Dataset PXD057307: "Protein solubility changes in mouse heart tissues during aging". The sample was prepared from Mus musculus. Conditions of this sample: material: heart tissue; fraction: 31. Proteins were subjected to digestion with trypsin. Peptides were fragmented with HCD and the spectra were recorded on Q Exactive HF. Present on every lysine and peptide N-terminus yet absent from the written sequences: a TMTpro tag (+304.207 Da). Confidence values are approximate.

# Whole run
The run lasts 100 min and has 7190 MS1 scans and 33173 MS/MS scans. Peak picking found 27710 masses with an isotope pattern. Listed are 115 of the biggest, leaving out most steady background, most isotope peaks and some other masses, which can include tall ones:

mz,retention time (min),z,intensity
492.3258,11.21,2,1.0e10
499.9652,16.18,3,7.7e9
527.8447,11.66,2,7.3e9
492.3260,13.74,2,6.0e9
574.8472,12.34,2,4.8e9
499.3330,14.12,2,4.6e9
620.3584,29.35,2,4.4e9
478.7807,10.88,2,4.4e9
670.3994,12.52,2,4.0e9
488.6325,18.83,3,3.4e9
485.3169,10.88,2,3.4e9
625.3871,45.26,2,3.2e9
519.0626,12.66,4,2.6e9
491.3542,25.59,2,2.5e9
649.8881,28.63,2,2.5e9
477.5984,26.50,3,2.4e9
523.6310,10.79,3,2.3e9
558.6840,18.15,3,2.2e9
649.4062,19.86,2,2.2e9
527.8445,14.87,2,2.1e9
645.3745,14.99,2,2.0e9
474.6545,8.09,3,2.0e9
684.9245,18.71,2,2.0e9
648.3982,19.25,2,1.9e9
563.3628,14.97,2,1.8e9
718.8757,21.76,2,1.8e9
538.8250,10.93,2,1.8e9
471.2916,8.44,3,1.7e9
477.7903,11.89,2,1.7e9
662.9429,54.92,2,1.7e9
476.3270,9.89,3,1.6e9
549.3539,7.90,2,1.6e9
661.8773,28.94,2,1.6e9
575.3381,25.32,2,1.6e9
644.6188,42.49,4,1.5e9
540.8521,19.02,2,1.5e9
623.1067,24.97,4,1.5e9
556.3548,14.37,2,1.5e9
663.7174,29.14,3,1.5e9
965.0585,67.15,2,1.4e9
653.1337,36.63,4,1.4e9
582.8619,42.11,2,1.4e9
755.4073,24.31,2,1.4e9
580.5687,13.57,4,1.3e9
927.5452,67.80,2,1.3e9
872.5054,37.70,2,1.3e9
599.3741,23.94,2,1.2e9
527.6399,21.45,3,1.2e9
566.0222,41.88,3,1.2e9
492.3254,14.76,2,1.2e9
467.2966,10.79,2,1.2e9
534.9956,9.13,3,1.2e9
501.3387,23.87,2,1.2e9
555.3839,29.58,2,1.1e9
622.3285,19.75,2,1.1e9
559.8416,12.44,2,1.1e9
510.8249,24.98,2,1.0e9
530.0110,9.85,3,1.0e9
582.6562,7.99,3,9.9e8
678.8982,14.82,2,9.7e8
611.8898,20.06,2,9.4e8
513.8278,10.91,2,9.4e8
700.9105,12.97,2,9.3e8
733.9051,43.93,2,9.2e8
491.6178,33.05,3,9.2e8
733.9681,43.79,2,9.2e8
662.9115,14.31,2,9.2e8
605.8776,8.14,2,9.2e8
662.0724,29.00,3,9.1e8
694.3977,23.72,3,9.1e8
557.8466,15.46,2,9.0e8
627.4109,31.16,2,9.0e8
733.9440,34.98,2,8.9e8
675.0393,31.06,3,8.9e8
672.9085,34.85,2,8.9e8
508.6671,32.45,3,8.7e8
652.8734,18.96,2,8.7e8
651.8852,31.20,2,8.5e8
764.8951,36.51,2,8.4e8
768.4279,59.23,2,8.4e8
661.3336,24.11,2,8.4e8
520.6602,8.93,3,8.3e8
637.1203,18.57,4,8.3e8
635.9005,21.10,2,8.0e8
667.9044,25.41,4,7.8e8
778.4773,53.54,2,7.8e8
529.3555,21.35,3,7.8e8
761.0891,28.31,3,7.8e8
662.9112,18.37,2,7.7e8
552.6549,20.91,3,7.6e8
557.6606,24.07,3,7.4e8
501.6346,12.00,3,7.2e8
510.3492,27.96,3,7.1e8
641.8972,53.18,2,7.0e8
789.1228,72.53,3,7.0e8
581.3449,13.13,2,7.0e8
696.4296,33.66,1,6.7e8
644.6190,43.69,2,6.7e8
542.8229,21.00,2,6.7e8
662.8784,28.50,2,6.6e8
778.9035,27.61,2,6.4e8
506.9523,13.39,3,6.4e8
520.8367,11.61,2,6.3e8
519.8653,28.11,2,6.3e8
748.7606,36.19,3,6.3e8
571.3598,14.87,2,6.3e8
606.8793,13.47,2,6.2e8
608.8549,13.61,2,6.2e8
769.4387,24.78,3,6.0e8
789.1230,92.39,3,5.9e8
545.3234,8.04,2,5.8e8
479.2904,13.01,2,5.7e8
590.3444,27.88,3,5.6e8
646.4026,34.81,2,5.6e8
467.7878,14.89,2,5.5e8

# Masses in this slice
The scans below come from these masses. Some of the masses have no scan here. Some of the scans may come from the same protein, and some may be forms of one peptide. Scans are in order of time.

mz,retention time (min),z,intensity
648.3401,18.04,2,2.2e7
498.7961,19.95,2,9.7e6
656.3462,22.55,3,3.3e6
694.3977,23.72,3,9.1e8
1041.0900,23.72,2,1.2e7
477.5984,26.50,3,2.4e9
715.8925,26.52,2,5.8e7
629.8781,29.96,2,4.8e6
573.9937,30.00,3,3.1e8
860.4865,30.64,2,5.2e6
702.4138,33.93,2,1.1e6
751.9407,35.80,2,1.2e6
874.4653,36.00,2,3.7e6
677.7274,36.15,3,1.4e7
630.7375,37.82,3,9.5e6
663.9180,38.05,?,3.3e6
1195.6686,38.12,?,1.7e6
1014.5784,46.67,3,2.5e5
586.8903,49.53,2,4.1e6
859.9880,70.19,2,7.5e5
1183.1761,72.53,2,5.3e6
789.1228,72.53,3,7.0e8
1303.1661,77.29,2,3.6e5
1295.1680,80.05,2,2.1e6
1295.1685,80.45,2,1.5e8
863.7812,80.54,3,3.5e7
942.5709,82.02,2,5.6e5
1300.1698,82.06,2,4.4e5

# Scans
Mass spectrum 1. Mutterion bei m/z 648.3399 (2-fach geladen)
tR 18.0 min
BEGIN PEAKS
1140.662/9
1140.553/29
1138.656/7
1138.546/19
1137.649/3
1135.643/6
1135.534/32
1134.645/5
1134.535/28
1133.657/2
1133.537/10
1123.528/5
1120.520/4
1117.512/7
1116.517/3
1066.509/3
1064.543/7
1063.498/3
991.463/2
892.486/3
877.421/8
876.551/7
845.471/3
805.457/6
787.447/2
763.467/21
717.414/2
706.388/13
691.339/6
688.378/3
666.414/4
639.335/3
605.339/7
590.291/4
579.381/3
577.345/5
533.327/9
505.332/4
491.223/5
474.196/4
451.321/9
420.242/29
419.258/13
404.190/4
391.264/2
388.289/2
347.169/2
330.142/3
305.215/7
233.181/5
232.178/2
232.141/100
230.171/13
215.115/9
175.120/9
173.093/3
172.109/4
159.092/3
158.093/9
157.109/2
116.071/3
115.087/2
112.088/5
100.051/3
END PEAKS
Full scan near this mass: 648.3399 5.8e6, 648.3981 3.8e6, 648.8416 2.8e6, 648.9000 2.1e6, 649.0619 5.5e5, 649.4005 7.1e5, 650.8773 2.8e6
Peak annotations: y1 = 175.120 | y2 = 232.141 | y3 = 347.169 | y4 = 404.190 | y5 = 491.223 | y6 = 590.291 | y7 = 691.339 | y8 = 877.421 | b1 = 419.258 | b2 = 605.339 | b3 = 706.388 | b4 = 805.457 | b5 = 892.486 | b7 = 1064.543 | y1-18 = 157.109 | y1-17 = 158.093 | y2-17 = 215.115 | y3-17 = 330.142 | y5-17 = 474.196 | b3-18 = 688.378 | b4-18 = 787.447 | a1 = 391.264 | a2 = 577.345 | parent-18^2 = 639.335 | imm. R-17 = 112.088 | imm. W = 159.092 | intact tag = 305.215
Top candidate: NWTVSGDGR (prob. 0.99)
Source protein: Ubiquinol-cytochrome-c reductase complex assembly factor 3 (Uqcc3, Q8K2T4)

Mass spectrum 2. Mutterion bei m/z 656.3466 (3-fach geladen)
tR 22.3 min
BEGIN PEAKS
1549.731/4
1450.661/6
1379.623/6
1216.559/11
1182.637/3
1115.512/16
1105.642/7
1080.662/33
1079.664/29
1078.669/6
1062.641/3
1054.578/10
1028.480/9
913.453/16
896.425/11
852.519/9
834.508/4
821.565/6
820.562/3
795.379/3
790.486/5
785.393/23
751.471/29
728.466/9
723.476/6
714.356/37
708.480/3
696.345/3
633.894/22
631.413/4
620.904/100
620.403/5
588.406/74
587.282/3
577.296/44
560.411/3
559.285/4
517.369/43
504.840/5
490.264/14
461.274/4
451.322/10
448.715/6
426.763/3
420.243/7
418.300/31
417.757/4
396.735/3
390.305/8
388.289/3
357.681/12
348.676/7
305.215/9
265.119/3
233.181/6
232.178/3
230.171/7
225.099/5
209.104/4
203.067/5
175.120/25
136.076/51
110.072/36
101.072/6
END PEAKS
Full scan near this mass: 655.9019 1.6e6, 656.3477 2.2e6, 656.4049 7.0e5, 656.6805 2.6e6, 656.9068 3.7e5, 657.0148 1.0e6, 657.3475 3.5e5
Peak annotations: y1 = 175.120 | y4 = 490.264 | y5 = 577.296 | y6 = 714.356 | y6^2 = 357.681 | y7 = 785.393 | y8 = 913.453 | y9 = 1028.480 | y10 = 1115.512 | y11 = 1216.559 | y12 = 1379.623 | y13 = 1450.661 | y14 = 1549.731 | b1 = 418.300 | b2 = 517.369 | b3 = 588.406 | b4 = 751.471 | b5 = 852.519 | b7 = 1054.578 | b8 = 1182.637 | y5-18 = 559.285 | y6-18 = 696.345 | y6-18^2 = 348.676 | y8-17 = 896.425 | y8-17^2 = 448.715 | b5-18 = 834.508 | a1 = 390.305 | a3 = 560.411 | a4 = 723.476 | SD internal = 203.067 | AH internal = 209.104 | HS internal = 225.099 | YT internal = 265.119 | imm. Q = 101.072 | imm. H = 110.072 | imm. Y = 136.076 | intact tag = 305.215
Top candidate: LVAYTSDQAHSSVER (prob. 0.99)
Source protein: Aromatic-L-amino-acid decarboxylase (Ddc, O88533)

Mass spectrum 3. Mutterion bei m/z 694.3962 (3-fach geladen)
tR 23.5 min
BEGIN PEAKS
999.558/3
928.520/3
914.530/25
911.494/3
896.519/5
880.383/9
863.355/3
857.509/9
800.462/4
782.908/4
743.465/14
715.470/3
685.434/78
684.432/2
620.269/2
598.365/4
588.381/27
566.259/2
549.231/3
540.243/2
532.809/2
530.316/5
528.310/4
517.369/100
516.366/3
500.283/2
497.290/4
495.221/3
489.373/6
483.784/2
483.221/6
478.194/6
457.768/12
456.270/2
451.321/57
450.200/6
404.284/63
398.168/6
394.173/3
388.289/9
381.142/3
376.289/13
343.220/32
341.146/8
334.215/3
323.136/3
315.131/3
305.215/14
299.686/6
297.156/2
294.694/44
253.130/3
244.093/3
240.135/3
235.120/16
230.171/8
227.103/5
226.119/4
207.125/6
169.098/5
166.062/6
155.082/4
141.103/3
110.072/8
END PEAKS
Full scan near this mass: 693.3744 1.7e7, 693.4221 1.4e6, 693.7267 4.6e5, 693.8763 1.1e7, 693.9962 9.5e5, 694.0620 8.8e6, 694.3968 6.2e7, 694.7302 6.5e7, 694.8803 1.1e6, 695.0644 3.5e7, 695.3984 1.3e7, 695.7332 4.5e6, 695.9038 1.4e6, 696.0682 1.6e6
Peak annotations: y1 = 451.321 | y2 = 588.381 | y2^2 = 294.694 | y3 = 685.434 | y3^2 = 343.220 | y4 = 800.462 | y5 = 928.520 | y6 = 999.558 | y6^2 = 500.283 | y12^2 = 782.908 | b1 = 404.284 | b2 = 517.369 | b4 = 743.465 | b5 = 857.509 | b6 = 914.530 | y5-17 = 911.494 | b6-18 = 896.519 | a1 = 376.289 | a2 = 489.373 | a4 = 715.470 | PA-28 internal = 141.103 | GP internal = 155.082 | PA internal = 169.098 | PH-28 internal = 207.125 | GPA internal = 226.119 | PE internal = 227.103 | PH internal = 235.120 | PAA internal = 240.135 | EN internal = 244.093 | GPAA internal = 297.156 | AQD internal = 315.131 | PEN-18 internal = 323.136 | PEN internal = 341.146 | PENG internal = 398.168 | PAAQD internal = 483.221 | PENGP internal = 495.221 | PENGPA internal = 566.259 | imm. H = 110.072 | intact tag = 305.215
Top candidate: VIPENGPAAQDPHK (prob. 0.99)
Source protein: 2-oxoglutarate dehydrogenase complex component E1 (Ogdh, Q60597)

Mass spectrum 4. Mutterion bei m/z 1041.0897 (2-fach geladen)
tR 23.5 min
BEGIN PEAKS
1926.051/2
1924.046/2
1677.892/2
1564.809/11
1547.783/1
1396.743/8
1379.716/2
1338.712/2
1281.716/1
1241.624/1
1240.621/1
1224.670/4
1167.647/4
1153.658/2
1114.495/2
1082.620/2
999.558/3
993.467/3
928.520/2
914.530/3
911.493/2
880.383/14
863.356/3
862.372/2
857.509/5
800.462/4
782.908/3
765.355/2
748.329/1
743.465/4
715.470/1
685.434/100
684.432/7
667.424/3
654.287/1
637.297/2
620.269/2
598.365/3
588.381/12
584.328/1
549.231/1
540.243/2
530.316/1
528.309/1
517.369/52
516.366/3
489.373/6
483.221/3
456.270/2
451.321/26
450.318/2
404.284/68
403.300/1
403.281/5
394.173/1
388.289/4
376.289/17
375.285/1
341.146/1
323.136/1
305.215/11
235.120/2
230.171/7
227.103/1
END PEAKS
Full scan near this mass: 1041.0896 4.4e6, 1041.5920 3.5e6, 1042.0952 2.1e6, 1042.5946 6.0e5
Same neutral mass as scan 3, at another charge and at about the same time. The peaks in common include scan 3's b6, y1, y2, y3, y4, y5, y6 and y12^2.
Peak annotations: y1 = 451.321 | y2 = 588.381 | y3 = 685.434 | y4 = 800.462 | y5 = 928.520 | y6 = 999.558 | y8 = 1167.647 | y8^2 = 584.328 | y9 = 1224.670 | y10 = 1338.712 | y12 = 1564.809 | y12^2 = 782.908 | y13 = 1677.892 | b1 = 404.284 | b2 = 517.369 | b4 = 743.465 | b5 = 857.509 | b6 = 914.530 | b8 = 1082.620 | b9 = 1153.658 | b10 = 1281.716 | b11 = 1396.743 | y3-18 = 667.424 | y5-17 = 911.493 | y12-17 = 1547.783 | b11-17 = 1379.716 | a1 = 376.289 | a2 = 489.373 | a4 = 715.470 | PE internal = 227.103 | PH internal = 235.120 | PEN-18 internal = 323.136 | PEN internal = 341.146 | PAAQD internal = 483.221 | intact tag = 305.215
Top candidate: VIPENGPAAQDPHK (prob. 0.99)
Source protein: 2-oxoglutarate dehydrogenase complex component E1 (Ogdh, Q60597)

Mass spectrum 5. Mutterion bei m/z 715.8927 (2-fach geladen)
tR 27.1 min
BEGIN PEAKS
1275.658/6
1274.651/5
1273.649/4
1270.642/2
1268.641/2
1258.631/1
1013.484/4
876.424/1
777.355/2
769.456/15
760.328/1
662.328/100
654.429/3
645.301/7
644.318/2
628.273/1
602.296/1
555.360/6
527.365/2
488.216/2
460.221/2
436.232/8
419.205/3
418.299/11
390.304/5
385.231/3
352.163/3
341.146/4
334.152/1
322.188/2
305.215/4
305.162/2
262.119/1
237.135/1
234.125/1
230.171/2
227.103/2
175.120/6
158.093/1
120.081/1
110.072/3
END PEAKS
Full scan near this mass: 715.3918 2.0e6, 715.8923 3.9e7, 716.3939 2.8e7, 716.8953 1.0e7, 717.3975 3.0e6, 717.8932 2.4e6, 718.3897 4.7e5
Peak annotations: y1 = 175.120 | y2 = 322.188 | y3 = 436.232 | y5 = 662.328 | y6 = 777.355 | y7 = 876.424 | y8 = 1013.484 | b1 = 418.299 | b2 = 555.360 | b3 = 654.429 | b4 = 769.456 | b4^2 = 385.231 | y1-17 = 158.093 | y2-17 = 305.162 | y3-17 = 419.205 | y5-18 = 644.318 | y5-17 = 645.301 | y6-17 = 760.328 | a1 = 390.304 | a2 = 527.365 | PE internal = 227.103 | NF-28 internal = 234.125 | HV internal = 237.135 | NF internal = 262.119 | PEN internal = 341.146 | HVD internal = 352.163 | PENF internal = 488.216 | imm. H = 110.072 | imm. F = 120.081 | intact tag = 305.215
Top candidate: LHVDPENFR (prob. 0.99)
Source protein: Beta-globin (Hbb-bs, A8DUK4) (or a close relative)

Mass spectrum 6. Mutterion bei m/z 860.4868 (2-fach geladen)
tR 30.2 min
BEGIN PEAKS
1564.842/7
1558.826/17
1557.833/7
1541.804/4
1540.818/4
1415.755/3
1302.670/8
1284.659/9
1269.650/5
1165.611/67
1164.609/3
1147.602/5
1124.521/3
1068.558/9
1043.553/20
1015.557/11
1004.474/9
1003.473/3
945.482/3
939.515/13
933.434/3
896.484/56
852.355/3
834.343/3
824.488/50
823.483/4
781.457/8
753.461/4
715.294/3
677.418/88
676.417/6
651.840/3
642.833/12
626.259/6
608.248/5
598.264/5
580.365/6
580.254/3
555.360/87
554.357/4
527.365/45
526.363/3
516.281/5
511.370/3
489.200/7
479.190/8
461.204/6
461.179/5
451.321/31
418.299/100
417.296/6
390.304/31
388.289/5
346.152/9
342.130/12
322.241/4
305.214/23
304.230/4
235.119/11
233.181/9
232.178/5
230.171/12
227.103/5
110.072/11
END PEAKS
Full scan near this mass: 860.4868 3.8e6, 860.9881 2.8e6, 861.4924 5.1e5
Peak annotations: y1 = 451.321 | y2 = 580.365 | y3 = 677.418 | y4 = 824.488 | y5 = 939.515 | y6 = 1068.558 | y7 = 1165.611 | y8 = 1302.670 | y8^2 = 651.840 | b1 = 418.299 | b2 = 555.360 | b4 = 781.457 | b5 = 896.484 | b6 = 1043.553 | b8 = 1269.650 | y7-18 = 1147.602 | y8-18 = 1284.659 | y8-18^2 = 642.833 | a1 = 390.304 | a2 = 527.365 | a4 = 753.461 | a6 = 1015.557 | PE internal = 227.103 | HP internal = 235.119 | PED internal = 342.130 | HPED internal = 479.190 | PEDF internal = 489.200 | PEDFPE internal = 715.294 | imm. H = 110.072 | intact tag = 305.214
Top candidate: LHPEDFPEK (prob. 0.99)
Source protein: NADH dehydrogenase [ubiquinone] 1 subunit C2 (Ndufc2, Q9CQ54)

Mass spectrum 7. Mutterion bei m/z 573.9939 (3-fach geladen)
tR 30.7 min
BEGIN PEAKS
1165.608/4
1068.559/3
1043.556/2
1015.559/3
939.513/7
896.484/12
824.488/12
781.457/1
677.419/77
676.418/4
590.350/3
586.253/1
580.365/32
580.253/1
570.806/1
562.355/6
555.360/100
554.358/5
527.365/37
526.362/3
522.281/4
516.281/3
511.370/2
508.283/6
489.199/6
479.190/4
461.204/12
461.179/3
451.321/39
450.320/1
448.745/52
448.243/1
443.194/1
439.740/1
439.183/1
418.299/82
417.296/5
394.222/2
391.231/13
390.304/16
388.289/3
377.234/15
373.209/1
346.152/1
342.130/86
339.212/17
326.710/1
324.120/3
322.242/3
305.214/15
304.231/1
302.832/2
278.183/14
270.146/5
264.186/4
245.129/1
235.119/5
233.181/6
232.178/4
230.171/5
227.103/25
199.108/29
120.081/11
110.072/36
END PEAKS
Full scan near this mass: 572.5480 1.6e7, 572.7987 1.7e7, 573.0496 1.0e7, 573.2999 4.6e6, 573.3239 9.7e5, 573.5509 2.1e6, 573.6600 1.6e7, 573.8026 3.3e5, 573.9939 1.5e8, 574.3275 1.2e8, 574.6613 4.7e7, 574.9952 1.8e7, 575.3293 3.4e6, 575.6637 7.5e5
Same neutral mass as scan 6, in a different charge state. Shared peaks include scan 6's b6, y1, y2, y3, y4, y5, y6 and y7.
Peak annotations: y1 = 451.321 | y2 = 580.365 | y3 = 677.419 | y3^2 = 339.212 | y4 = 824.488 | y5 = 939.513 | y6 = 1068.559 | y7 = 1165.608 | b1 = 418.299 | b2 = 555.360 | b2^2 = 278.183 | b3^2 = 326.710 | b4 = 781.457 | b4^2 = 391.231 | b5 = 896.484 | b5^2 = 448.745 | b6 = 1043.556 | b6^2 = 522.281 | b7^2 = 570.806 | y2-18 = 562.355 | b5-18^2 = 439.740 | a1 = 390.304 | a2 = 527.365 | a6 = 1015.559 | PE-28 internal = 199.108 | PE internal = 227.103 | HP internal = 235.119 | FP internal = 245.129 | PED-18 internal = 324.120 | PED internal = 342.130 | HPED internal = 479.190 | PEDF internal = 489.199 | PEDFP internal = 586.253 | imm. H = 110.072 | imm. F = 120.081 | intact tag = 305.214
Top candidate: LHPEDFPEK (prob. 0.99)
Source protein: NADH dehydrogenase [ubiquinone] 1 subunit C2 (Ndufc2, Q9CQ54)

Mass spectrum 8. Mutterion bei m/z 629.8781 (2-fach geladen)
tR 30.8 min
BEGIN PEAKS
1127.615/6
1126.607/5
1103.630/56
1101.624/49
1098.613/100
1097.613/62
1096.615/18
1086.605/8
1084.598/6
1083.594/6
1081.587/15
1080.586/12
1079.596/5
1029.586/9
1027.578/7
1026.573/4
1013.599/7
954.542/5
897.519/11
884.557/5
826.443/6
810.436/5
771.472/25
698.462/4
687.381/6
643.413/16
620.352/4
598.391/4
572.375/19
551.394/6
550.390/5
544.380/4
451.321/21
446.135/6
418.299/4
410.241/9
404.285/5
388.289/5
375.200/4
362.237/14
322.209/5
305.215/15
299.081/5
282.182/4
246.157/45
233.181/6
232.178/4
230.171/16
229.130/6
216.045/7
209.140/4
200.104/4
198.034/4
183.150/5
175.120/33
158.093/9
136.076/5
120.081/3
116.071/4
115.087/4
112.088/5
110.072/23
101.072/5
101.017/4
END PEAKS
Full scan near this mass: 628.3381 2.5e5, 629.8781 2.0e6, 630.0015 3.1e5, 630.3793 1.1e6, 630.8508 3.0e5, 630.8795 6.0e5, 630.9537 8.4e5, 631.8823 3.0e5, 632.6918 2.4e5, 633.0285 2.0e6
Peak annotations: y1 = 175.120 | y2 = 246.157 | y3 = 375.200 | y6 = 687.381 | y8 = 897.519 | b1 = 362.237 | b3 = 572.375 | b4 = 643.413 | b5 = 771.472 | b6 = 884.557 | b7 = 1013.599 | y1-17 = 158.093 | y2-17 = 229.130 | a3 = 544.380 | PLA internal = 282.182 | PLAQ internal = 410.241 | imm. Q = 101.072 | imm. R-17 = 112.088 | intact tag = 305.215
Top candidate: GPLAQIEAR (prob. 0.99)
Source protein: Protein-cysteine N-palmitoyltransferase HHAT-like protein (Hhatl, Q9D1G3)

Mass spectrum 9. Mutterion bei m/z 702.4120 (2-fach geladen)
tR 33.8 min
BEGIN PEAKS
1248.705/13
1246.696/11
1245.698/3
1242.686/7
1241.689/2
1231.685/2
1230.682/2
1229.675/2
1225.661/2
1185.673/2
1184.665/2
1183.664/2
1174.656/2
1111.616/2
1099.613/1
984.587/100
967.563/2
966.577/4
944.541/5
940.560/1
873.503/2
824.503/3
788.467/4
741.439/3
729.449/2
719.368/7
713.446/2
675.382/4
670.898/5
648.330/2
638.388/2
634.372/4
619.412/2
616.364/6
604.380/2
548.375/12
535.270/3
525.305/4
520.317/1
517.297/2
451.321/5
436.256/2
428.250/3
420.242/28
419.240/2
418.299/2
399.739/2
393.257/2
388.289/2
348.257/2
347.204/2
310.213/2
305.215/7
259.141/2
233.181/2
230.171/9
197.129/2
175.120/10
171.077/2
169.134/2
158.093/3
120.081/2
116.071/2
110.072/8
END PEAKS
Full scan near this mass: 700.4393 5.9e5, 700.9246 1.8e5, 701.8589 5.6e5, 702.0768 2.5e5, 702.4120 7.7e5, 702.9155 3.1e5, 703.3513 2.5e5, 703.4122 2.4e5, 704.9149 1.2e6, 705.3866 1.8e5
Peak annotations: y1 = 175.120 | y3 = 347.204 | y7 = 675.382 | y8 = 788.467 | y10 = 984.587 | b1 = 420.242 | b2 = 517.297 | b3 = 616.364 | b4 = 729.449 | b6 = 873.503 | b7 = 944.541 | y1-17 = 158.093 | y2-17 = 259.141 | y10-18 = 966.577 | y10-17 = 967.563 | PV-28 internal = 169.134 | PV internal = 197.129 | PVL internal = 310.213 | PVLSGA internal = 525.305 | intact tag = 305.215
Top candidate: DPVLSGAIATR (prob. 0.90)
Source protein: Choline/ethanolamine kinase (Chkb, O55229)

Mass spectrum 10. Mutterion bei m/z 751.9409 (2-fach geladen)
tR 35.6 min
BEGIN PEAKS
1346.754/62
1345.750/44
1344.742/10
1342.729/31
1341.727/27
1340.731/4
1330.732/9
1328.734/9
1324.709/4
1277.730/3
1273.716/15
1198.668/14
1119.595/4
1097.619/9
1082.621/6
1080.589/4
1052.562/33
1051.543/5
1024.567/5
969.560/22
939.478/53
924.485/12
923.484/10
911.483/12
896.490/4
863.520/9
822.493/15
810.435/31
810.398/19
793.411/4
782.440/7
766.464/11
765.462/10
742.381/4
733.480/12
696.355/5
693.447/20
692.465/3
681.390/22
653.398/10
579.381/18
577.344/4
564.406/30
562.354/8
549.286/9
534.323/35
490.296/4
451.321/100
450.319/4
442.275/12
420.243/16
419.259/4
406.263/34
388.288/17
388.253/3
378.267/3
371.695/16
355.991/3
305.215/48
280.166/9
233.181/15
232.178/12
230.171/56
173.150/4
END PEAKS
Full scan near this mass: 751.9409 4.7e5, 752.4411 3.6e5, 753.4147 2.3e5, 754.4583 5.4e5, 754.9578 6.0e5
Peak annotations: y1 = 451.321 | y2 = 564.406 | y3 = 693.447 | y4 = 822.493 | y5 = 969.560 | y6 = 1097.619 | b1 = 406.263 | b2 = 534.323 | b3 = 681.390 | b4 = 810.435 | b5 = 939.478 | b6 = 1052.562 | y6-17 = 1080.589 | b4-17 = 793.411 | a1 = 378.267 | a3 = 653.398 | a4 = 782.440 | a5 = 911.483 | a6 = 1024.567 | intact tag = 305.215
Top candidate: TQFEELK (prob. 0.99)
Source protein: Nucleoprotein TPR (Tpr, F6ZDS4)

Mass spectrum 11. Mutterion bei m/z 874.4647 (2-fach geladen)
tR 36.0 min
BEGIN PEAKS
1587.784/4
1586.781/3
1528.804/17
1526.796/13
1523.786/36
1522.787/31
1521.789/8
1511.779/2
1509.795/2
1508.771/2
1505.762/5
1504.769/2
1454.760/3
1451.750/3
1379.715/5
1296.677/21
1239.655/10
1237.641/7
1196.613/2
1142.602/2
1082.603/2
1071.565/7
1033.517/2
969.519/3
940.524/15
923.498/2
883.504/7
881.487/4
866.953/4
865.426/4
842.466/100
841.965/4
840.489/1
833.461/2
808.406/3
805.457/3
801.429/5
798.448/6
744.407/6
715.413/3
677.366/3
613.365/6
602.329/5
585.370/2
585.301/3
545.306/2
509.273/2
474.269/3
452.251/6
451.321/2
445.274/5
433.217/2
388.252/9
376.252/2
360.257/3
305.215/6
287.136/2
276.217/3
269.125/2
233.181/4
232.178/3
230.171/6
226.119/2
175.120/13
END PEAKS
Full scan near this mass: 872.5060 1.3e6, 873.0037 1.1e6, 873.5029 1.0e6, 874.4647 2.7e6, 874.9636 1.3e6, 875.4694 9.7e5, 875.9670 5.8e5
Peak annotations: y1 = 175.120 | y4 = 474.269 | y5 = 545.306 | y6 = 602.329 | y7 = 715.413 | y9 = 883.504 | y10 = 940.524 | y11 = 1071.565 | y12 = 1142.602 | y13 = 1239.655 | y14 = 1296.677 | b1 = 452.251 | b2 = 509.273 | b4 = 677.366 | b5 = 808.406 | b6 = 865.426 | b8 = 1033.517 | y2-17 = 287.136 | y6-17 = 585.301 | y10-17 = 923.498 | b2-64 = 445.274 | b4-64 = 613.365 | b5-64 = 744.407 | b6-64 = 801.429 | b8-64 = 969.519 | b9-64 = 1082.603 | parent-64^2 = 842.466 | GPA internal = 226.119 | intact tag = 305.215
Top candidate: M[+15.9949]GPAMGPALGAGIER (prob. 0.99)
Source protein: Heterogeneous nuclear ribonucleoprotein M (Hnrnpm, Q9D0E1)

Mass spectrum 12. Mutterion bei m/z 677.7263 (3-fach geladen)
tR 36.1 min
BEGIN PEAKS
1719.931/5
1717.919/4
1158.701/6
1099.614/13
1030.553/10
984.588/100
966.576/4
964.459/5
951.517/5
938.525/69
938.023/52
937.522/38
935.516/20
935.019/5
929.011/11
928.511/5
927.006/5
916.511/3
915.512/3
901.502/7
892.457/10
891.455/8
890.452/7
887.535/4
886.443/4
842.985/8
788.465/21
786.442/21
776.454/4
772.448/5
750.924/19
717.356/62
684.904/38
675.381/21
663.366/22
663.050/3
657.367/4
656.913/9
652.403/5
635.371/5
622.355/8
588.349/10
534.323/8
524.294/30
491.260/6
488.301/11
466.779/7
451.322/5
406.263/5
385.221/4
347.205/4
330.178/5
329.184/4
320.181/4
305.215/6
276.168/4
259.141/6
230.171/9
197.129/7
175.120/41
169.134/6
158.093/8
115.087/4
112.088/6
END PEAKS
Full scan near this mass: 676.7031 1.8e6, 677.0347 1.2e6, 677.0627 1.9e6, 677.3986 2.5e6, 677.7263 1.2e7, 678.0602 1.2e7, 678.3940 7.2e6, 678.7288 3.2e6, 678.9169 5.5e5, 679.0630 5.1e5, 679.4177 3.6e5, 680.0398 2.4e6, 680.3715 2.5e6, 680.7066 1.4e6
Compared with scan 9, this peptide measures about 627.35 Da heavier. Shared peaks include that scan's y1, y3, y7, y8 and y10.
Peak annotations: y1 = 175.120 | y2 = 276.168 | y3 = 347.205 | y6 = 588.349 | y7 = 675.381 | y8 = 788.465 | y9 = 887.535 | y10 = 984.588 | y11 = 1099.614 | y13^2 = 684.904 | b1 = 406.263 | b2 = 534.323 | b3 = 663.366 | b4 = 776.454 | b5^2 = 466.779 | b6^2 = 524.294 | b8^2 = 622.355 | b11^2 = 750.924 | b12^2 = 786.442 | b13^2 = 842.985 | y1-17 = 158.093 | y2-17 = 259.141 | y3-17 = 330.178 | y7-18 = 657.367 | y10-18 = 966.576 | b6-17 = 1030.553 | a3 = 635.371 | PV-28 internal = 169.134 | PV internal = 197.129 | LSGA internal = 329.184 | LRD internal = 385.221 | imm. R-17 = 112.088 | intact tag = 305.215
Top candidate: TQELRDPVLSGAIATR (prob. 0.99)
Source protein: Choline/ethanolamine kinase (Chkb, O55229)

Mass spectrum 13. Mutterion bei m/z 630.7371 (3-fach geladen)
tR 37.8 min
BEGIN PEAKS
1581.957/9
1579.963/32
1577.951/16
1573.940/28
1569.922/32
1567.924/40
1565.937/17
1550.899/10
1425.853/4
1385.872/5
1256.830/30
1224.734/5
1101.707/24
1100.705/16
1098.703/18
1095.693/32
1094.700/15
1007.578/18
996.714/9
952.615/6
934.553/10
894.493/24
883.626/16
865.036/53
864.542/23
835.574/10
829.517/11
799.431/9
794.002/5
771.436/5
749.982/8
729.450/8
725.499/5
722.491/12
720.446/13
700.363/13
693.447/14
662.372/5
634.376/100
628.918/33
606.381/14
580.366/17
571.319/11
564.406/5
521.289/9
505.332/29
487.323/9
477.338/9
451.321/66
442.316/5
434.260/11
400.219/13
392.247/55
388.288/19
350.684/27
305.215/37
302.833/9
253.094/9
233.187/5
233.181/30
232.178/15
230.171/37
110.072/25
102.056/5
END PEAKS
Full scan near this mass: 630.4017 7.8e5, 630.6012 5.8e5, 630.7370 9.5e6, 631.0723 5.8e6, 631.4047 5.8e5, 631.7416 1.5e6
Peak annotations: y1 = 451.321 | y2 = 883.626 | y2^2 = 442.316 | y3 = 996.714 | y5 = 1256.830 | y5^2 = 628.918 | y6 = 1385.872 | y7^2 = 749.982 | b1 = 392.247 | b2 = 505.332 | b3 = 634.376 | b5 = 894.493 | b6 = 1007.578 | b7^2 = 720.446 | b2-18 = 487.323 | a2 = 477.338 | a3 = 606.381 | imm. E = 102.056 | intact tag = 305.215
Top candidate: SIEPYLKK (prob. 0.99)
Source protein: Succinate dehydrogenase [ubiquinone] iron-sulfur subunit, mitochondrial (Sdhb, Q9CQA3)

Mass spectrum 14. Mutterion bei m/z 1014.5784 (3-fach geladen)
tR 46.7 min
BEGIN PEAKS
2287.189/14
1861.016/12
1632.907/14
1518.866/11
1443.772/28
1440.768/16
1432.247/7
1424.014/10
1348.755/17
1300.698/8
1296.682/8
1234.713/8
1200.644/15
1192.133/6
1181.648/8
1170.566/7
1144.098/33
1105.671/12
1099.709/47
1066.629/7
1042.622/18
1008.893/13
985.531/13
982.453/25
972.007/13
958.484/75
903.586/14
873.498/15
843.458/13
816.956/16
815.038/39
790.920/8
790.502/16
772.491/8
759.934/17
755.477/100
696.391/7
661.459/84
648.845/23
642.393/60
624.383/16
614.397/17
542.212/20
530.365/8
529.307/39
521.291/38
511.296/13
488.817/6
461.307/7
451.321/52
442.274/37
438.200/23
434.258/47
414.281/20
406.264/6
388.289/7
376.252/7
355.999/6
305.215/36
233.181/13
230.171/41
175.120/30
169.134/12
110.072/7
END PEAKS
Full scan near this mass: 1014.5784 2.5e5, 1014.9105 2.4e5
Peak annotations: y1 = 451.321 | y3 = 661.459 | y4 = 790.502 | y5 = 903.586 | y7 = 1099.709 | y9^2 = 815.038 | y13^2 = 1042.622 | b1 = 434.258 | b2 = 521.291 | b5 = 843.458 | b6 = 958.484 | b8 = 1170.566 | b12^2 = 972.007 | y4-18 = 772.491 | a1 = 406.264 | parent-17^3 = 1008.893 | PPQD internal = 438.200 | PDENPK internal = 985.531 | intact tag = 305.215
Top candidate: ESPPQDPDENPKPVLEPLK (prob. 0.99)
Source protein: Obscurin-like protein 1 (Obsl1, D3YYU8)

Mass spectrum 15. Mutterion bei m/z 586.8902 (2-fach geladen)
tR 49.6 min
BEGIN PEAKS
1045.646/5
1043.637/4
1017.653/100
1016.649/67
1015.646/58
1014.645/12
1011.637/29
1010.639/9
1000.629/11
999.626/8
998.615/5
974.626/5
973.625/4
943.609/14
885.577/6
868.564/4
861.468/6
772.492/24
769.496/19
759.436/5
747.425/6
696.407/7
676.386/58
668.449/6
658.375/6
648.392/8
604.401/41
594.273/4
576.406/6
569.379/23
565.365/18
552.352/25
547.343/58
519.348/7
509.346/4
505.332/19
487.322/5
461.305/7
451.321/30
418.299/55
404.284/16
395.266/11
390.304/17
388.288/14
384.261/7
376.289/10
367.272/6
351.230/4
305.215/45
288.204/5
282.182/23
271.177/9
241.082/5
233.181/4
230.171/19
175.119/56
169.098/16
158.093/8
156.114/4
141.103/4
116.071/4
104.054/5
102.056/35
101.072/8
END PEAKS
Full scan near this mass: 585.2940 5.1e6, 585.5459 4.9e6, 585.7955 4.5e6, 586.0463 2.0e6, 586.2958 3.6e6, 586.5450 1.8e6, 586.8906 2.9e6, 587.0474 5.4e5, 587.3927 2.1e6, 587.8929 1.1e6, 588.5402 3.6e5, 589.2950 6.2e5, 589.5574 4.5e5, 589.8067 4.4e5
Peak annotations: y1 = 175.119 | y2 = 288.204 | y5 = 569.379 | y6 = 668.449 | y7 = 769.496 | b1 = 404.284 | b2 = 505.332 | b3 = 604.401 | b5 = 772.492 | b6 = 885.577 | y1-17 = 158.093 | y2-17 = 271.177 | y3-17 = 384.261 | y5-17 = 552.352 | b2-18 = 487.322 | a1 = 376.289 | a3 = 576.406 | PAL internal = 282.182 | PALL internal = 395.266 | intact tag = 305.215
Top candidate: VTVPALLR (prob. 0.99)
Source protein: N-acyl-aromatic-L-amino acid amidohydrolase (carboxylate-forming) (Acy3, Q91XE4)

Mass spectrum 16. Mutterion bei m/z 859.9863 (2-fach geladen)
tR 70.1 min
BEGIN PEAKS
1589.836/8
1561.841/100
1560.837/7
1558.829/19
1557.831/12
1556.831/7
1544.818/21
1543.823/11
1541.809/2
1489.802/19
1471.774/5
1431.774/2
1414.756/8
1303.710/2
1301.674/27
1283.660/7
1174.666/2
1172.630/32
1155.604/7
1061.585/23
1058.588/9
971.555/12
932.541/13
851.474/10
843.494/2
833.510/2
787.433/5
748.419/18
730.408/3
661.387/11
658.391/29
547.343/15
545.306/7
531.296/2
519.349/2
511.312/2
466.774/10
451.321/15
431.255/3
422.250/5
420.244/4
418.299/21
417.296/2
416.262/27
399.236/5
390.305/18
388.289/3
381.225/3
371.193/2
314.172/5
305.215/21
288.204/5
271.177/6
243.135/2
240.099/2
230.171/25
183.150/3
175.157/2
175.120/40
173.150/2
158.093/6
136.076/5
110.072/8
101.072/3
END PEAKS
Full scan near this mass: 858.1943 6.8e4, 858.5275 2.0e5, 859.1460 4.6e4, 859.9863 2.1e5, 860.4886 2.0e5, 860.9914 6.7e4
Peak annotations: y1 = 175.120 | y2 = 288.204 | y3 = 416.262 | y4 = 545.306 | y5 = 658.391 | y6 = 787.433 | y8 = 971.555 | y9 = 1058.588 | y10 = 1172.630 | y11 = 1301.674 | b1 = 418.299 | b2 = 547.343 | b3 = 661.387 | b4 = 748.419 | b6 = 932.541 | b7 = 1061.585 | b8 = 1174.666 | b9 = 1303.710 | b10 = 1431.774 | y1-17 = 158.093 | y2-17 = 271.177 | y3-17 = 399.236 | y10-17 = 1155.604 | y11-18 = 1283.660 | b4-18 = 730.408 | b5-18 = 843.494 | a1 = 390.305 | a2 = 519.349 | parent-17^2 = 851.474 | EL internal = 243.135 | LAE internal = 314.172 | LEQ internal = 371.193 | imm. Q = 101.072 | intact tag = 305.215
Top candidate: LENSLAELEQLR (prob. 0.99)
Source protein: Nucleoprotein TPR (Tpr, F6ZDS4)

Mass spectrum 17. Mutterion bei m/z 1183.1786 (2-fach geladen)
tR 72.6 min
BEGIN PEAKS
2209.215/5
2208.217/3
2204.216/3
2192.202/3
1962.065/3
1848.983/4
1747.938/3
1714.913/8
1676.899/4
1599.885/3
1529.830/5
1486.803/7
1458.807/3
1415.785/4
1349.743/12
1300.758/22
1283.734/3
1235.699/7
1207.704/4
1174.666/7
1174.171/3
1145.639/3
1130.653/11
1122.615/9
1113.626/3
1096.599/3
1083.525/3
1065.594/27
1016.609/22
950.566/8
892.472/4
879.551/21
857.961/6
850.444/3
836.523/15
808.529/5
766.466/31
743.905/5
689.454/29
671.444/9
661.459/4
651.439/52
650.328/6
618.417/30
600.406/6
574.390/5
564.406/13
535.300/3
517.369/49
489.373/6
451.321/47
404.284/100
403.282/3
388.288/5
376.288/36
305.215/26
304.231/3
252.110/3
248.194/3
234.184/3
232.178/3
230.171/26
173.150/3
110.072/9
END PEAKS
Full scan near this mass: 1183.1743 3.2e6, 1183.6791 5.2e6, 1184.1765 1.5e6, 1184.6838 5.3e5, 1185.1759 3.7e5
Peak annotations: y1 = 451.321 | y2 = 564.406 | y3 = 651.439 | y4 = 766.466 | y5 = 879.551 | y6 = 1016.609 | y7 = 1130.653 | y9 = 1300.758 | y10 = 1415.785 | y11 = 1529.830 | y12 = 1676.899 | y13 = 1747.938 | y14 = 1848.983 | y15 = 1962.065 | b1 = 404.284 | b2 = 517.369 | b3 = 618.417 | b4 = 689.454 | b5 = 836.523 | b6 = 950.566 | b7 = 1065.594 | b8 = 1122.615 | b9 = 1235.699 | b10 = 1349.743 | b11 = 1486.803 | b11^2 = 743.905 | b12 = 1599.885 | b13 = 1714.913 | b13^2 = 857.961 | y7-17 = 1113.626 | y9-17 = 1283.734 | b3-18 = 600.406 | b4-18 = 671.444 | b14-18^2 = 892.472 | a1 = 376.288 | a2 = 489.373 | a4 = 661.459 | a5 = 808.529 | a9 = 1207.704 | a11 = 1458.807 | parent-18^2 = 1174.171 | parent-17^2 = 1174.666 | NH internal = 252.110 | imm. H = 110.072 | intact tag = 305.215
Top candidate: VITAFNDGLNHLDSLK (prob. 0.99)
Source protein: Beta-globin (Hbb-bs, A8DUK4)

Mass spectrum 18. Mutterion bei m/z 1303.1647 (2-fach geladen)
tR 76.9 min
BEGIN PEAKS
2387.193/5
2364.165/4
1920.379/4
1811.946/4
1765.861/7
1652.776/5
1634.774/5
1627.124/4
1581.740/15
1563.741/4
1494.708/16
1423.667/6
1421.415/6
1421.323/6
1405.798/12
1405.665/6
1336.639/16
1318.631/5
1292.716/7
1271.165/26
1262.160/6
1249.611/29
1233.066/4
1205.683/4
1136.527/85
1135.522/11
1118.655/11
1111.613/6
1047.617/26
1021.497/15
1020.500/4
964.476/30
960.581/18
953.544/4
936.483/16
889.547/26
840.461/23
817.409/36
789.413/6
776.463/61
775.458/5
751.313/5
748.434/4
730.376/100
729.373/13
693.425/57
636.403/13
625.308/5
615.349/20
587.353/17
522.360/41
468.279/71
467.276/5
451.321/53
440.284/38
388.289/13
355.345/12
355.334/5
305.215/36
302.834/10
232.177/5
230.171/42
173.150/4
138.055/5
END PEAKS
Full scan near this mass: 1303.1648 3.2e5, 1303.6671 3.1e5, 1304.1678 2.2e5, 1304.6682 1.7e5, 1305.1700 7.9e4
Peak annotations: y1 = 451.321 | y2 = 522.360 | y3 = 636.403 | y4 = 693.425 | y5 = 840.461 | y6 = 953.544 | y8 = 1111.613 | b1 = 468.279 | b2 = 615.349 | b3 = 730.376 | b4 = 817.409 | b5 = 964.476 | b6 = 1021.497 | b7 = 1136.527 | b8 = 1249.611 | b9 = 1336.639 | b10 = 1423.667 | b11 = 1494.708 | b12 = 1581.740 | b13 = 1652.776 | b14 = 1765.861 | y5-64 = 776.463 | y6-64 = 889.547 | y7-64 = 960.581 | y8-64 = 1047.617 | y9-64 = 1118.655 | y10-64 = 1205.683 | y11-64 = 1292.716 | y12-64 = 1405.798 | y16-64 = 1811.946 | b9-18 = 1318.631 | b10-18 = 1405.665 | b12-18 = 1563.741 | b13-18 = 1634.774 | a1 = 440.284 | a2 = 587.353 | a4 = 789.413 | a5 = 936.483 | parent-64^2 = 1271.165 | intact tag = 305.215
Top candidate: YFDSFGDLSSASAIM[+15.9949]GNAK (prob. 0.99)
Source protein: Beta-globin (Hbb-bs, A8DUK4)

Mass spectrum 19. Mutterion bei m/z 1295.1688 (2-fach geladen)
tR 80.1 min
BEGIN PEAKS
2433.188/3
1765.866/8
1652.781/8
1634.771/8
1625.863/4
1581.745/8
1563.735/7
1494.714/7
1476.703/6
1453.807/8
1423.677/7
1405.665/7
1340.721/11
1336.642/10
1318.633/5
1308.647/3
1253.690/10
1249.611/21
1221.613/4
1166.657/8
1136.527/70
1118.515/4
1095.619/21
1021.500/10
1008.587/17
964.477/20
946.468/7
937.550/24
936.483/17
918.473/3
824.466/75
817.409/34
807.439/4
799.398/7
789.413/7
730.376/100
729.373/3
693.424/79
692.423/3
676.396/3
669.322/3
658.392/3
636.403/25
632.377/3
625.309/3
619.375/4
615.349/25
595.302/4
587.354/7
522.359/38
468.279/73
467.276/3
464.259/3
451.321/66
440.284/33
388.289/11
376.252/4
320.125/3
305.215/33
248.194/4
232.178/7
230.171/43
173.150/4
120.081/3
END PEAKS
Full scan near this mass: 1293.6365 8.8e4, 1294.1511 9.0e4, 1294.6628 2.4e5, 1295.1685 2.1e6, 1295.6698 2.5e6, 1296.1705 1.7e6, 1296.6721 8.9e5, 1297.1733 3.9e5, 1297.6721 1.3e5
Compared with scan 18, this peptide measures about 15.99 Da lighter. Shared peaks include scan 18's b11, b12, b13, b14, y1, y2, y3 and y4. Moved by the same mass: scan 18's y5 to 824.466, y6 to 937.550, y8 to 1095.619.
Peak annotations: y1 = 451.321 | y2 = 522.359 | y3 = 636.403 | y4 = 693.424 | y5 = 824.466 | y6 = 937.550 | y7 = 1008.587 | y8 = 1095.619 | y9 = 1166.657 | y10 = 1253.690 | y11 = 1340.721 | y12 = 1453.807 | y14 = 1625.863 | b1 = 468.279 | b2 = 615.349 | b3 = 730.376 | b4 = 817.409 | b5 = 964.477 | b6 = 1021.500 | b7 = 1136.527 | b8 = 1249.611 | b9 = 1336.642 | b10 = 1423.677 | b11 = 1494.714 | b12 = 1581.745 | b13 = 1652.781 | b14 = 1765.866 | y3-17 = 619.375 | y4-17 = 676.396 | y5-17 = 807.439 | b4-18 = 799.398 | b5-18 = 946.468 | b7-18 = 1118.515 | b9-18 = 1318.633 | b10-18 = 1405.665 | b11-18 = 1476.703 | b12-18 = 1563.735 | b13-18 = 1634.771 | a1 = 440.284 | a2 = 587.354 | a4 = 789.413 | a5 = 936.483 | a8 = 1221.613 | a9 = 1308.647 | FGD internal = 320.125 | imm. F = 120.081 | intact tag = 305.215
Top candidate: YFDSFGDLSSASAIMGNAK (prob. 0.99)
Source protein: Beta-globin (Hbb-bs, A8DUK4)

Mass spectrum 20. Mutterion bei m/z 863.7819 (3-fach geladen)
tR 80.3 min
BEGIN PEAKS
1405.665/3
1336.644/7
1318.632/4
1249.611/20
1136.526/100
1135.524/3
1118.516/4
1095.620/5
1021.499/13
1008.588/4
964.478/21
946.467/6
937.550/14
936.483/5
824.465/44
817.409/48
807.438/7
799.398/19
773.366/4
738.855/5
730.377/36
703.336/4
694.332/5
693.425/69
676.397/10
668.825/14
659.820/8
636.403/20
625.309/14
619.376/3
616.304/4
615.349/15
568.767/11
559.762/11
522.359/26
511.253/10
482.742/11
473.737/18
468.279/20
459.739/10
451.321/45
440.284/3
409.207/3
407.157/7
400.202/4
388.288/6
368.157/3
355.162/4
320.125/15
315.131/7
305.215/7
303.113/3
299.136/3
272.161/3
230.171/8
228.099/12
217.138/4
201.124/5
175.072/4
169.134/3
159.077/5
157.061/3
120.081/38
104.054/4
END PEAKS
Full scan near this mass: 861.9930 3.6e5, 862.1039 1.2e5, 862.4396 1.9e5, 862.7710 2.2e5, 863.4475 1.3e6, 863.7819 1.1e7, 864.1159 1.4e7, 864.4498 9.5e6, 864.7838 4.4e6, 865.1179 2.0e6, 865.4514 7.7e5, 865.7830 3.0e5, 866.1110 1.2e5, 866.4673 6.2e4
The same neutral mass as scan 19, at another charge and at about the same time. Recurring here: that scan's y1, y2, y3, y4, y5, y6, y7 and y8.
Peak annotations: y1 = 451.321 | y2 = 522.359 | y3 = 636.403 | y4 = 693.425 | y5 = 824.465 | y6 = 937.550 | y7 = 1008.588 | y8 = 1095.620 | b1 = 468.279 | b2 = 615.349 | b3 = 730.377 | b4 = 817.409 | b5 = 964.478 | b6 = 1021.499 | b7 = 1136.526 | b8 = 1249.611 | b9 = 1336.644 | y3-17 = 619.376 | y4-17 = 676.397 | y5-17 = 807.438 | b4-18 = 799.398 | b5-18 = 946.467 | b7-18 = 1118.516 | b9-18 = 1318.632 | b10-18 = 1405.665 | a1 = 440.284 | a5 = 936.483 | SS-18 internal = 157.061 | SA internal = 159.077 | SS internal = 175.072 | LS internal = 201.124 | SAI internal = 272.161 | MGN internal = 303.113 | FGD internal = 320.125 | DSFG internal = 407.157 | imm. M = 104.054 | imm. F = 120.081 | intact tag = 305.215
Top candidate: YFDSFGDLSSASAIMGNAK (prob. 0.99)
Source protein: Beta-globin (Hbb-bs, A8DUK4)

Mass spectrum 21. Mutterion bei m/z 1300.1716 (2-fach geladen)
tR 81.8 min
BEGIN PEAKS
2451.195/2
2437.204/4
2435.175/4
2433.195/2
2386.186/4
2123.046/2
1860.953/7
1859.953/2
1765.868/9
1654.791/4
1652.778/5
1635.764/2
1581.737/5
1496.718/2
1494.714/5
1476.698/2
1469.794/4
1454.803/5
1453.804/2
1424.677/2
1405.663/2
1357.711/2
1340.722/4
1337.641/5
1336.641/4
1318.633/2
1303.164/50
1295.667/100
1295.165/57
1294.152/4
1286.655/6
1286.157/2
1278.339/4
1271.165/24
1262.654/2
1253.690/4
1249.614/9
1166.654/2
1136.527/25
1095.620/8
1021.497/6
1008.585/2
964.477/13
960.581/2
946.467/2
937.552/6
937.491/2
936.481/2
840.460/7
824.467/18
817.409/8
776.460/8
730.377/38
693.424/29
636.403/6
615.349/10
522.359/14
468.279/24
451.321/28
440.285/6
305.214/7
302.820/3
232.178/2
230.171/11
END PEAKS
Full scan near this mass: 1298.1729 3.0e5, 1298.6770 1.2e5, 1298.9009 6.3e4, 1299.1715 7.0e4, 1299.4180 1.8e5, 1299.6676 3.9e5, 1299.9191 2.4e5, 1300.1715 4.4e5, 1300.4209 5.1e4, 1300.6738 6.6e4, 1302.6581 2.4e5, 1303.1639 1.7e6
Peak annotations: y1 = 451.321 | y2 = 522.359 | y3 = 636.403 | y4 = 693.424 | y5 = 824.467 | y6 = 937.552 | y7 = 1008.585 | y8 = 1095.620 | y9 = 1166.654 | y10 = 1253.690 | b1 = 468.279 | b2 = 615.349 | b3 = 730.377 | b4 = 817.409 | b5 = 964.477 | b6 = 1021.497 | b7 = 1136.527 | b8 = 1249.614 | b5-18 = 946.467 | a1 = 440.285 | a5 = 936.481 | intact tag = 305.214 | a5 M+1 = 937.491
Top candidate: YFDSFGDLPSASAIMGNAK (prob. 0.90)
Source protein: a variant or close relative of Beta-globin (Hbb-bs, A8DUK4)

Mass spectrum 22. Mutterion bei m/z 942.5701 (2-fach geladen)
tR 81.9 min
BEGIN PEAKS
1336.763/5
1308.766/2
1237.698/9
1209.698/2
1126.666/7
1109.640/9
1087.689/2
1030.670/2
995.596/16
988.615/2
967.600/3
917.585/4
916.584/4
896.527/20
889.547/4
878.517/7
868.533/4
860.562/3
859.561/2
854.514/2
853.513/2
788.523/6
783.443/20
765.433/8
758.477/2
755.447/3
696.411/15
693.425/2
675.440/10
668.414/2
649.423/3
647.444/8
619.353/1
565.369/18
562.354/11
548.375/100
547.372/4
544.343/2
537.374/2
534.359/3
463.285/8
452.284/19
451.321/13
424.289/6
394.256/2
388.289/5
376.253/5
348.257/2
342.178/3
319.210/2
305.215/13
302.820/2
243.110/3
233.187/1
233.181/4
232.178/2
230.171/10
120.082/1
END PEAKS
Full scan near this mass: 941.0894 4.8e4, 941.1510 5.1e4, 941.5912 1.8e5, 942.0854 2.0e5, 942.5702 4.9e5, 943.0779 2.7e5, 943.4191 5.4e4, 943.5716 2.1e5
Peak annotations: y1 = 451.321 | y2 = 548.375 | y3 = 647.444 | y5 = 889.547 | y6 = 988.615 | b1 = 452.284 | b2 = 565.369 | b3 = 696.411 | b4 = 783.443 | b5 = 896.527 | b6 = 995.596 | b7 = 1109.640 | b8 = 1237.698 | b9 = 1336.763 | y4-17 = 758.477 | b4-18 = 765.433 | b5-18 = 878.517 | a1 = 424.289 | a2 = 537.374 | a3 = 668.414 | a4 = 755.447 | a5 = 868.533 | a6 = 967.600 | a8 = 1209.698 | a9 = 1308.766 | NQ internal = 243.110 | VNQ internal = 342.178 | imm. F = 120.082 | intact tag = 305.215
Top candidate: FLMSLVNQVPK (prob. 0.99)
Source protein: Eukaryotic translation initiation factor 3 subunit F (Eif3f, Q9DCH4)

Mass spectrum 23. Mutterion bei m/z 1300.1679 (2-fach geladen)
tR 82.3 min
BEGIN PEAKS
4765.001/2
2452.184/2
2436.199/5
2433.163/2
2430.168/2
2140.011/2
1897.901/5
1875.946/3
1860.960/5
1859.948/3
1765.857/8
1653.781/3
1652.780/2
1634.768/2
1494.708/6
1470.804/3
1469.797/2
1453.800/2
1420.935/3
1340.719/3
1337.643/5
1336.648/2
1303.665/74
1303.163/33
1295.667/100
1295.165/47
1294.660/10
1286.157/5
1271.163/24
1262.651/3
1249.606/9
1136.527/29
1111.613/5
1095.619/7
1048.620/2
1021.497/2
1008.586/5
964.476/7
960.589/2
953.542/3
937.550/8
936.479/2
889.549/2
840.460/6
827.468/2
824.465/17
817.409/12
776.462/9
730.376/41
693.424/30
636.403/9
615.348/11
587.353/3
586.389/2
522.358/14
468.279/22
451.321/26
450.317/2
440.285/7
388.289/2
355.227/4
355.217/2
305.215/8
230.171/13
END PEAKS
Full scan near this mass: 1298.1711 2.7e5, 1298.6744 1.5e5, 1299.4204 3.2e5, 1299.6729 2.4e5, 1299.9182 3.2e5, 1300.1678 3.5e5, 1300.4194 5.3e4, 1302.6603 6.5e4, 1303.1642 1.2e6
The same precursor as scan 21 and at about the same time. Shared peaks include scan 21's y1, y2, y3, y4, y5, y6, y7 and y8.
Peak annotations: y1 = 451.321 | y2 = 522.358 | y3 = 636.403 | y4 = 693.424 | y5 = 824.465 | y6 = 937.550 | y7 = 1008.586 | y8 = 1095.619 | b1 = 468.279 | b2 = 615.348 | b3 = 730.376 | b4 = 817.409 | b5 = 964.476 | b6 = 1021.497 | b7 = 1136.527 | b8 = 1249.606 | a1 = 440.285 | a2 = 587.353 | a5 = 936.479 | intact tag = 305.215
Top candidate: YFDSFGDLPSASAIMGNAK (prob. 0.90)
Source protein: a variant or close relative of Beta-globin (Hbb-bs, A8DUK4)

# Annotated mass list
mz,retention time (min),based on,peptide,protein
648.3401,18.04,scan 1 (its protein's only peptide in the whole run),NWTVSGDGR,Uqcc3 (rests on one peptide)
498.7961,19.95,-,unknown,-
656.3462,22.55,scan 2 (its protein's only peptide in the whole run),LVAYTSDQAHSSVER,Ddc (rests on one peptide)
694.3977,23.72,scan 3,VIPENGPAAQDPHK,Ogdh
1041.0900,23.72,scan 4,VIPENGPAAQDPHK,Ogdh
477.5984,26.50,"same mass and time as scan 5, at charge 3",LHVDPENFR,Hbb-bs (or a close relative)
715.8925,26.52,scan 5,LHVDPENFR,Hbb-bs (or a close relative)
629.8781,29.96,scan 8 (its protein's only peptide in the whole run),GPLAQIEAR,Hhatl (rests on one peptide)
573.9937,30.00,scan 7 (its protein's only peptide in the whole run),LHPEDFPEK,Ndufc2 (rests on one peptide)
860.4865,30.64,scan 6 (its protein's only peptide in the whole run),LHPEDFPEK,Ndufc2 (rests on one peptide)
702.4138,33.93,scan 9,DPVLSGAIATR,Chkb
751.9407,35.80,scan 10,TQFEELK,Tpr
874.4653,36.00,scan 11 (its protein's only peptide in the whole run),M[+15.9949]GPAMGPALGAGIER,Hnrnpm (rests on one peptide)
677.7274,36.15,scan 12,TQELRDPVLSGAIATR,Chkb
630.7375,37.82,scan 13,SIEPYLKK,Sdhb
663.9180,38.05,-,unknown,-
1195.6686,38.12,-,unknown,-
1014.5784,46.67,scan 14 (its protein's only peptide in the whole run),ESPPQDPDENPKPVLEPLK,Obsl1 (rests on one peptide)
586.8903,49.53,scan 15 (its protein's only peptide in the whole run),VTVPALLR,Acy3 (rests on one peptide)
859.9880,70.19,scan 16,LENSLAELEQLR,Tpr
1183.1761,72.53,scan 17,VITAFNDGLNHLDSLK,Hbb-bs
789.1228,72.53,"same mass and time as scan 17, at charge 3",VITAFNDGLNHLDSLK,Hbb-bs
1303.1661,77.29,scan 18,YFDSFGDLSSASAIM[+15.9949]GNAK,Hbb-bs
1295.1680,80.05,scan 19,YFDSFGDLSSASAIMGNAK,Hbb-bs
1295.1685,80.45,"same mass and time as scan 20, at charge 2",YFDSFGDLSSASAIMGNAK,Hbb-bs
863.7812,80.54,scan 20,YFDSFGDLSSASAIMGNAK,Hbb-bs
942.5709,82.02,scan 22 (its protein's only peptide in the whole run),FLMSLVNQVPK,Eif3f (rests on one peptide)
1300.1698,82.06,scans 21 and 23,YFDSFGDLPSASAIMGNAK,a variant or close relative of Hbb-bs

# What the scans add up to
- Scans 5, 17, 18, 19, 20, 21 and 23: 4 peptides of Beta-globin (Hbb-bs, A8DUK4) or of its close relatives.
- Scans 9 and 12: 2 peptides of Choline/ethanolamine kinase (Chkb, O55229). These scans cover residues 155-170 of its 394 residues.
- Scans 10 and 16: 2 peptides of Nucleoprotein TPR (Tpr, F6ZDS4). These scans cover residues 657-668 and 1517-1523 of its 2431 residues.